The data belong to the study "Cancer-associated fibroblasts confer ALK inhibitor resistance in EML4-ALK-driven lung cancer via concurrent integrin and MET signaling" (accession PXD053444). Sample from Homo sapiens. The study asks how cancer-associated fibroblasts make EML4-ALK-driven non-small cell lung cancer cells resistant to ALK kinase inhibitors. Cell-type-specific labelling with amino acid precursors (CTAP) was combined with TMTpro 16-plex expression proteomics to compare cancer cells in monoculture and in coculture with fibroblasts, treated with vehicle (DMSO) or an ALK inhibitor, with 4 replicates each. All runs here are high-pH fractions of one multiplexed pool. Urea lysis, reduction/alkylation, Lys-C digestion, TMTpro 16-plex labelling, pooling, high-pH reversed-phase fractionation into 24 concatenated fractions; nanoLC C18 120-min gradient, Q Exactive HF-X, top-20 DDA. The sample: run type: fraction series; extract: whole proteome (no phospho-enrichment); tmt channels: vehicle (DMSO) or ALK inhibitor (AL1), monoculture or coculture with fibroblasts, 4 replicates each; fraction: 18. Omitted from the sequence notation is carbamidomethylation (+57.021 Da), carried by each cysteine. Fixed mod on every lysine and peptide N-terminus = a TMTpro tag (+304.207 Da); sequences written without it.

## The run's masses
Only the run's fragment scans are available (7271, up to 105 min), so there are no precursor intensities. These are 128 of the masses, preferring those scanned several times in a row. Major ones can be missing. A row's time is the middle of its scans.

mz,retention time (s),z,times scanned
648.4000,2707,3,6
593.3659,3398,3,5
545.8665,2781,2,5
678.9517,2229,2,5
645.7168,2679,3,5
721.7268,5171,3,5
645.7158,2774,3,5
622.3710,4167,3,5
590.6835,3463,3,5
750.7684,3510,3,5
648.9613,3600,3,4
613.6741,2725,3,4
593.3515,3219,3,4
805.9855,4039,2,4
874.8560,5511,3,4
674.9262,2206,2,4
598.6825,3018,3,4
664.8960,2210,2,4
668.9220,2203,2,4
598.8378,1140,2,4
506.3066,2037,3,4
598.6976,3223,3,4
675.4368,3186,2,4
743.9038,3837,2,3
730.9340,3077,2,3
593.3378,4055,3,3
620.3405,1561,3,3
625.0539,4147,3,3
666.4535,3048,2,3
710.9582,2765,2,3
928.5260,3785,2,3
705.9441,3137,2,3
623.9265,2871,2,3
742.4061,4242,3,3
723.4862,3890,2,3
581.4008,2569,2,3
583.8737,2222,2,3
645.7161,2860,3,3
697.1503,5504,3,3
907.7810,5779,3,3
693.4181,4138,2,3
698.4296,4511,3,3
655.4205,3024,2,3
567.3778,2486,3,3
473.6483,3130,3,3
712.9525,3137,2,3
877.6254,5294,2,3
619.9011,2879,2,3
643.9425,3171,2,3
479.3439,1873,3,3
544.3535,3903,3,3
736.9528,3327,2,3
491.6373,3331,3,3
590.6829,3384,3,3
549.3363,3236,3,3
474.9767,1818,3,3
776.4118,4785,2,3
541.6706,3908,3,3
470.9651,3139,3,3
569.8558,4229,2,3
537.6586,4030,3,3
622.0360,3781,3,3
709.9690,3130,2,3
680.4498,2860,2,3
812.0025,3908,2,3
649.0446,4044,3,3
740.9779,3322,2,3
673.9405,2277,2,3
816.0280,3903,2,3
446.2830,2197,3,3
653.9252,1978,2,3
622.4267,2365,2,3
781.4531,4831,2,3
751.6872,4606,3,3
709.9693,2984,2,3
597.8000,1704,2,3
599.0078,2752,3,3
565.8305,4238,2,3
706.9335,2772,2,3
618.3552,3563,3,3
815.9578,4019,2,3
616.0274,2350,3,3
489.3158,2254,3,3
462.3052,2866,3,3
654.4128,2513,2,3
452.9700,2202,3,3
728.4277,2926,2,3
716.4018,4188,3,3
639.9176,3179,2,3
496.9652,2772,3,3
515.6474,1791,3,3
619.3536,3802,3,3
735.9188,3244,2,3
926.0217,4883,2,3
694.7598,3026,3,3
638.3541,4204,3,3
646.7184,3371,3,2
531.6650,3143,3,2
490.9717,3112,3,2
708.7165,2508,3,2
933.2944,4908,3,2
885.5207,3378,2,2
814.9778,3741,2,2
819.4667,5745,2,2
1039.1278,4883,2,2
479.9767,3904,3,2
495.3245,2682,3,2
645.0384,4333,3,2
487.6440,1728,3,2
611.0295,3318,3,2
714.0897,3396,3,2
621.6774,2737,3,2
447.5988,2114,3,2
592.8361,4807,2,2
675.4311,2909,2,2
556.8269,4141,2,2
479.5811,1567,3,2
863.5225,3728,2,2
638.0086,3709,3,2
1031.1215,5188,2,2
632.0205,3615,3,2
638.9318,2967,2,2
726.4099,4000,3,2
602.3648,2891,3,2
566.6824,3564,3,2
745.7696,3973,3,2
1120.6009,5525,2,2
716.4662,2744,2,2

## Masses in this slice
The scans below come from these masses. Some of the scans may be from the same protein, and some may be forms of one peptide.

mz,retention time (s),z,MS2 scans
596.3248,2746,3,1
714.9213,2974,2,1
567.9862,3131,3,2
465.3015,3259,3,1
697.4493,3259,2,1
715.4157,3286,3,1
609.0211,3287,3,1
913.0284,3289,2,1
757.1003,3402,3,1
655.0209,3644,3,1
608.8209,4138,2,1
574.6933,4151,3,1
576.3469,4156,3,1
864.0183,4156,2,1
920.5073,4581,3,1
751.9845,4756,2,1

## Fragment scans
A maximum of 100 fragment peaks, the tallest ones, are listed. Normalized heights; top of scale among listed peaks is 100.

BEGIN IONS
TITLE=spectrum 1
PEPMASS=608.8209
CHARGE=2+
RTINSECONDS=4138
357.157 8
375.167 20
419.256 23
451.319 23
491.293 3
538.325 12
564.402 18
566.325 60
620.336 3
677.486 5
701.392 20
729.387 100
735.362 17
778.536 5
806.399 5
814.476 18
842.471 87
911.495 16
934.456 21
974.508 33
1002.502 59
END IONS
Peak assignments:
y(3)-H2O: 357.157
y(3): 375.167
b(1): 419.256
a(2): 538.325
b(2): 566.325
a(3): 701.392
b(3): 729.387
a(4): 814.476
b(4): 842.471
a(5): 974.508
b(5): 1002.502
Match: NFYLCPV
Match confidence: confident, 98%
Protein: Double-stranded RNA-specific adenosine deaminase (ADAR, P55265)
Further peaks fit a co-eluting peptide: WEDAQITLLK (3+, m/z 609.03): y(1) 451.319, y(2) 564.402, b(2) 620.336, y(3) 677.486, b(3) 735.362, y(4) 778.536, b(4) 806.399, b(5) 934.456

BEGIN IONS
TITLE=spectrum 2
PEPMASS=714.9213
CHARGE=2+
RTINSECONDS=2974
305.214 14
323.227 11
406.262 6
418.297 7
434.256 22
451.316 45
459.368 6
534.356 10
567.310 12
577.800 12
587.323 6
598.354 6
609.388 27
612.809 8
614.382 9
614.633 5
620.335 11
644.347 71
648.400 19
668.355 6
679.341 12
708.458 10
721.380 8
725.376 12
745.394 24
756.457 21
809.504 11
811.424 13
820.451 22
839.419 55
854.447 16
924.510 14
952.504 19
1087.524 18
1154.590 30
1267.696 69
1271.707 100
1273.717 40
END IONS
Peak assignments:
tag ion: 305.214
a(1): 406.262
b(1): 434.256
y(1): 451.316
y(3): 609.388
b(2): 620.335
y(4): 708.458
b(3): 721.380
y(5): 809.504
b(4): 820.451
Match: EWTVTGK
Match confidence: confident, 98%
Protein: Spermatogenesis-associated serine-rich protein 2 (SPATS2, Q86XZ4)

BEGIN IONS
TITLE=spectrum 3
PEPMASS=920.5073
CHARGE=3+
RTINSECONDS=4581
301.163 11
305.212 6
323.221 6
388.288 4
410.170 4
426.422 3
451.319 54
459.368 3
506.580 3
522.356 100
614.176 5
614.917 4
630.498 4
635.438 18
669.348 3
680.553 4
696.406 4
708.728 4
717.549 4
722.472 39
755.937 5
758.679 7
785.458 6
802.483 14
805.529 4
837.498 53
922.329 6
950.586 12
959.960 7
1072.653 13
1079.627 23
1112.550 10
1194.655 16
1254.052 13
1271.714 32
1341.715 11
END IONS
Peak assignments:
tag ion: 305.212
int FFD: 410.170
y(1): 451.319
y(2): 522.356
y(3): 635.438
y(4): 722.472
b(5)-NH3: 785.458
b(5): 802.483
y(5): 837.498
y(6): 950.586
y(7): 1079.627
y(8): 1194.655
b(9): 1271.714
y(9): 1341.715
Match: ARQAAPCVLFFDELDSIAK
Match confidence: confident, 99%
Protein: Transitional endoplasmic reticulum ATPase (VCP, P55072)

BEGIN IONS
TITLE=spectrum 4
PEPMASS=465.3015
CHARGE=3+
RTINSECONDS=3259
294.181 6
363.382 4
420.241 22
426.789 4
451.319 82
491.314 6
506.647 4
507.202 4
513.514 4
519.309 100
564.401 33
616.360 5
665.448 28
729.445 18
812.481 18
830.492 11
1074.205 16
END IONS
Peak assignments:
b(1): 420.241
y(1): 451.319
a(2): 491.314
b(2): 519.309
y(2): 564.401
b(3): 616.360
y(3): 665.448
b(4): 729.445
b(5)-H2O: 812.481
b(5): 830.492
Match: DVPLTIK
Match confidence: confident, 99%
Protein: Lysosomal acid glucosylceramidase (GBA1, P04062)

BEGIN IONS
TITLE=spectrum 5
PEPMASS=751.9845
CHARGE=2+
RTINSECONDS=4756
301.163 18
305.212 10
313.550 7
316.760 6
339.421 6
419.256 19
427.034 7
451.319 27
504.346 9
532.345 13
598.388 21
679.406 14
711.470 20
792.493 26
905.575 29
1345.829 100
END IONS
Peak assignments:
tag ion: 305.212
b(1): 419.256
y(1): 451.319
a(2): 504.346
b(2): 532.345
y(2): 598.388
b(3): 679.406
y(3): 711.470
b(4): 792.493
b(5): 905.575
Match: NIFLLFK
Match confidence: confident, 99%
Protein: Double-stranded RNA-specific adenosine deaminase (ADAR, P55265)

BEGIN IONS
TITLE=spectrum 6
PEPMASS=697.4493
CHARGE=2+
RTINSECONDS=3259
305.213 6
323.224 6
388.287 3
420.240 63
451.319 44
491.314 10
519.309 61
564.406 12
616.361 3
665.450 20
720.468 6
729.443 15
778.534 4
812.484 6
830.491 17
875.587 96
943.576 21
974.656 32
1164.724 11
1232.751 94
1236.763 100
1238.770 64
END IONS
The same neutral mass as scan 4, at another charge and at about the same time. Recurring here: that scan's b(1), b(2), b(3), b(4), b(5), y(1), y(2) and y(3).
Peak assignments:
tag ion: 305.213
b(1): 420.240
y(1): 451.319
a(2): 491.314
b(2): 519.309
y(2): 564.406
b(3): 616.361
y(3): 665.450
b(4): 729.443
y(4): 778.534
b(5)-H2O: 812.484
b(5): 830.491
y(5): 875.587
b(6): 943.576
y(6): 974.656
Match: DVPLTIK
Match confidence: confident, 99%
Protein: Lysosomal acid glucosylceramidase (GBA1, P04062)

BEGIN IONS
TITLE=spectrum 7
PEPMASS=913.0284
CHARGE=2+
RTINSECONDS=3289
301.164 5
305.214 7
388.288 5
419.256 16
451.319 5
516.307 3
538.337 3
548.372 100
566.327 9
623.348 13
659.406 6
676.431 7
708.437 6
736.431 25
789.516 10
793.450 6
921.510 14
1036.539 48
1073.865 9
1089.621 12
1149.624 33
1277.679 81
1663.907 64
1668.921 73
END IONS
Peak assignments:
tag ion: 305.214
b(1): 419.256
y(1): 451.319
y(2): 548.372
b(2): 566.327
b(3): 623.348
y(3)-NH3: 659.406
y(3): 676.431
a(4): 708.437
b(4): 736.431
y(4): 789.516
b(5): 793.450
b(6): 921.510
b(7): 1036.539
y(7): 1089.621
b(8): 1149.624
b(9): 1277.679
Match: NFGIGQDIQPK
Match confidence: confident, 99%
Protein: Large ribosomal subunit protein eL8 (RPL7A, P62424)

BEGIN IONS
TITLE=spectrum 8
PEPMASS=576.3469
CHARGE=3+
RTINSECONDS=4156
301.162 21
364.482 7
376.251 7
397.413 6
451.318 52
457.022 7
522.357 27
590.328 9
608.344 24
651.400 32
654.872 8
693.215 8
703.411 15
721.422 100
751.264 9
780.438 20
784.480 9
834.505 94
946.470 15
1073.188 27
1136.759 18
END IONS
Peak assignments:
b(1): 376.251
y(1): 451.318
y(2): 522.357
b(3)-H2O: 590.328
b(3): 608.344
y(3): 651.400
b(4)-H2O: 703.411
b(4): 721.422
y(4): 780.438
b(5): 834.505
Match: AMTILLEEAK
Match confidence: confident, 99%
Protein: Double-stranded RNA-specific adenosine deaminase (ADAR, P55265)

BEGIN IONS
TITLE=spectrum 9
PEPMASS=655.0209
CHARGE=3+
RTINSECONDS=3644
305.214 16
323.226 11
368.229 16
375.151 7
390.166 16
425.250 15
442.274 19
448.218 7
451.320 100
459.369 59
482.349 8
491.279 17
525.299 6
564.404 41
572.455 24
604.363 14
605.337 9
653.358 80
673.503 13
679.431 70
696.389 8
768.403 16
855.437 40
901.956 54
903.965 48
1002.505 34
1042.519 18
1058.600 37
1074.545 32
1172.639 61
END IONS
Peak assignments:
tag ion: 305.214
y(3)-NH3: 368.229
y(4)-NH3: 425.250
y(4): 442.274
b(2): 491.279
b(3): 604.363
y(5): 605.337
y(6): 768.403
y(7): 855.437
y(8): 1002.505
Match: GELERAFSYYGPLR with an M+1 precursor
Match confidence: confident, 99%
Protein: Serine/arginine-rich splicing factor 7 (SRSF7, Q16629)

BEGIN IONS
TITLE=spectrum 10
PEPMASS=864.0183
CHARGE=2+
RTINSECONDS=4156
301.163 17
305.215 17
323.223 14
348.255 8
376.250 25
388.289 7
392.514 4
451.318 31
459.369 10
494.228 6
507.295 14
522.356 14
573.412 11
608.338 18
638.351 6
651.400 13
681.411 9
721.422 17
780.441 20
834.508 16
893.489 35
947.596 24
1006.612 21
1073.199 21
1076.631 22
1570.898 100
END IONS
Same neutral mass as scan 8, at another charge and at about the same time. Shared peaks include that scan's b(1), b(3), b(4), b(5), y(1), y(2), y(3) and y(4).
Peak assignments:
tag ion: 305.215
a(1): 348.255
b(1): 376.250
y(1): 451.318
b(2): 507.295
y(2): 522.356
b(3): 608.338
y(3): 651.400
b(4): 721.422
y(4): 780.441
b(5): 834.508
b(6): 947.596
y(6): 1006.612
b(7): 1076.631
Match: AMTILLEEAK
Match confidence: confident, 99%
Protein: Double-stranded RNA-specific adenosine deaminase (ADAR, P55265)

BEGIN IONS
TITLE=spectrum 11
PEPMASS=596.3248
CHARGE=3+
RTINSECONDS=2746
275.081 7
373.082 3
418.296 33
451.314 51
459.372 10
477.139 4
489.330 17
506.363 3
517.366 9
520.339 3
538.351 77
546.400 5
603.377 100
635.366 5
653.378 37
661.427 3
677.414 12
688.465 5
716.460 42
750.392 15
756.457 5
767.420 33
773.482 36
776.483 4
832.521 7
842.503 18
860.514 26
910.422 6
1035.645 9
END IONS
Peak assignments:
int CN: 275.081
b(1): 418.296
y(1): 451.314
int SCND: 477.139
b(2): 489.330
y(2)-H2O: 520.339
y(2): 538.351
b(3): 603.377
y(3)-H2O: 635.366
y(3): 653.378
a(4): 688.465
b(4): 716.460
y(4)-NH3: 750.392
b(5)-NH3: 756.457
y(4): 767.420
b(5): 773.482
a(6): 832.521
b(6)-H2O: 842.503
b(6): 860.514
y(5)-NH3: 910.422
Match: IANLGSCNDSK
Match confidence: confident, 99%
Protein: Protein S100-A14 (S100A14, Q9HCY8)

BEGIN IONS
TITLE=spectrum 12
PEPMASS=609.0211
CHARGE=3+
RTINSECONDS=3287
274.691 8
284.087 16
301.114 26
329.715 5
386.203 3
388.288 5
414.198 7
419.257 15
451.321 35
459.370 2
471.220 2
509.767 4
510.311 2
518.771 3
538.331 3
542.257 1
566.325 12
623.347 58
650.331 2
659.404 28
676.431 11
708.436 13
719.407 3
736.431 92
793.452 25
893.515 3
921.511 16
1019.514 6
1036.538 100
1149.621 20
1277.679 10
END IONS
The same neutral mass as scan 7, in a different charge state and at about the same time. Recurring here: that scan's b(4), b(5), b(6), b(7), b(8), b(9), y(1) and y(3).
Peak assignments:
y(2) 2+: 274.691
int GQD: 301.114
int IGQD: 414.198
b(1): 419.257
y(1): 451.321
a(2): 538.331
b(2): 566.325
b(3): 623.347
y(3)-NH3: 659.404
y(3): 676.431
a(4): 708.436
b(4)-NH3: 719.407
b(4): 736.431
b(5): 793.452
a(6): 893.515
b(6): 921.511
b(7)-NH3: 1019.514
b(7): 1036.538
b(8): 1149.621
b(9): 1277.679
Match: NFGIGQDIQPK
Match confidence: confident, 99%
Protein: Large ribosomal subunit protein eL8 (RPL7A, P62424)

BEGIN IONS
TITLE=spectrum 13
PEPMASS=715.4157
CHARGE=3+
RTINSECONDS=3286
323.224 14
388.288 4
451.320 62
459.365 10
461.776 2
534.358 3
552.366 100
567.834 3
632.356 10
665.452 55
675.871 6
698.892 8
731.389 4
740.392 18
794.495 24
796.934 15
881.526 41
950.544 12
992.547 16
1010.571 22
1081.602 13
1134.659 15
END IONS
Peak assignments:
y(1): 451.320
y(2)-H2O: 534.358
y(2): 552.366
b(8) 2+: 567.834
b(9) 2+: 632.356
y(3): 665.452
b(10) 2+: 675.871
b(11)-H2O 2+: 731.389
b(11) 2+: 740.392
y(4): 794.495
b(12) 2+: 796.934
y(5): 881.526
b(6): 950.544
y(6): 1010.571
y(7): 1081.602
b(8): 1134.659
Match: RSMGLTLAESELTK
Match confidence: confident, 99%
Protein: Rho guanine nucleotide exchange factor 12 (ARHGEF12, Q9NZN5)

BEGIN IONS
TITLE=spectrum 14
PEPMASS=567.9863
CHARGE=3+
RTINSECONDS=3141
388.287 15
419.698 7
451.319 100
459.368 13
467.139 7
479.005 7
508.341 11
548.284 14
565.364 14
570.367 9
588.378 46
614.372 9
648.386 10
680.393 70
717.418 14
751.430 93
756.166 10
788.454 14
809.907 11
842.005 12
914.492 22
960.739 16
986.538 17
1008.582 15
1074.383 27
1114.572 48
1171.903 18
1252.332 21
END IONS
Peak assignments:
y(1): 451.319
b(2): 565.364
y(2)-H2O: 570.367
y(2): 588.378
b(3): 680.393
y(3): 717.418
b(4): 751.430
y(4): 788.454
b(5): 914.492
b(7): 1114.572
Match: FLDAYAEHK
Match confidence: confident, 99%
Protein: Lysosomal acid glucosylceramidase (GBA1, P04062)

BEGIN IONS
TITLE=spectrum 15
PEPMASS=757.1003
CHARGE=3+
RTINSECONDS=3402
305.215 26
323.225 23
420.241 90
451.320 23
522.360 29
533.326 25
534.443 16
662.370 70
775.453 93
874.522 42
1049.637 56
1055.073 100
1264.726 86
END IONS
Peak assignments:
tag ion: 305.215
b(1): 420.241
y(1): 451.320
y(2): 522.360
b(2): 533.326
b(3): 662.370
b(4): 775.453
b(5): 874.522
y(7): 1049.637
y(9): 1264.726
Match: DIELVMSQANVSRAK
Match confidence: confident, 98%
Protein: Nascent polypeptide-associated complex subunit alpha (NACA, Q13765)

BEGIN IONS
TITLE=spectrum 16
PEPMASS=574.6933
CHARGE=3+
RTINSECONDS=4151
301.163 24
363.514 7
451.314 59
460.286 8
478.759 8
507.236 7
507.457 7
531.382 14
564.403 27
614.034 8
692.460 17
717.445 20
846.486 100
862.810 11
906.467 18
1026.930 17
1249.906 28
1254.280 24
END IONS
Peak assignments:
y(1): 451.314
b(2): 531.382
y(2): 564.403
y(3): 692.460
b(4): 717.445
b(5): 846.486
Match: LIGEELAQLK
Match confidence: probable, 95%
Protein: Ataxin-3 (ATXN3, P54252)

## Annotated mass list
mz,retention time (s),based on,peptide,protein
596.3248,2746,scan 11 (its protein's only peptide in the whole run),IANLGSCNDSK,S100A14 (rests on one peptide)
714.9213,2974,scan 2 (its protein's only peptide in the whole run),EWTVTGK,SPATS2 (rests on one peptide)
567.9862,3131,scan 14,FLDAYAEHK,GBA1
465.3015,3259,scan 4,DVPLTIK,GBA1
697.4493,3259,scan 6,DVPLTIK,GBA1
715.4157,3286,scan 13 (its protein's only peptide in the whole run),RSMGLTLAESELTK,ARHGEF12 (rests on one peptide)
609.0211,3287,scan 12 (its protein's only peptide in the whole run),NFGIGQDIQPK,RPL7A (rests on one peptide)
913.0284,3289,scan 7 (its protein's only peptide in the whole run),NFGIGQDIQPK,RPL7A (rests on one peptide)
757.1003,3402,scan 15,DIELVMSQANVSRAK,NACA
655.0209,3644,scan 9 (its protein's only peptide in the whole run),GELERAFSYYGPLR with an M+1 precursor,SRSF7 (rests on one peptide)
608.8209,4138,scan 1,NFYLCPV,ADAR
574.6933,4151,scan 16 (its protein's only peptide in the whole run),LIGEELAQLK,ATXN3 (rests on one peptide)
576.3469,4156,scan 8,AMTILLEEAK,ADAR
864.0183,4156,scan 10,AMTILLEEAK,ADAR
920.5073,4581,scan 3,ARQAAPCVLFFDELDSIAK,VCP
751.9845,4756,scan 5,NIFLLFK,ADAR

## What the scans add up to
- Scans 1, 5, 8 and 10: 3 peptides of Double-stranded RNA-specific adenosine deaminase (ADAR, P55265). These scans cover residues 565-574, 1160-1166 and 1220-1226 of its 1226 residues.
- Scans 4, 6 and 14: 2 peptides of Lysosomal acid glucosylceramidase (GBA1, P04062). These scans cover residues 255-263 and 506-512 of its 536 residues.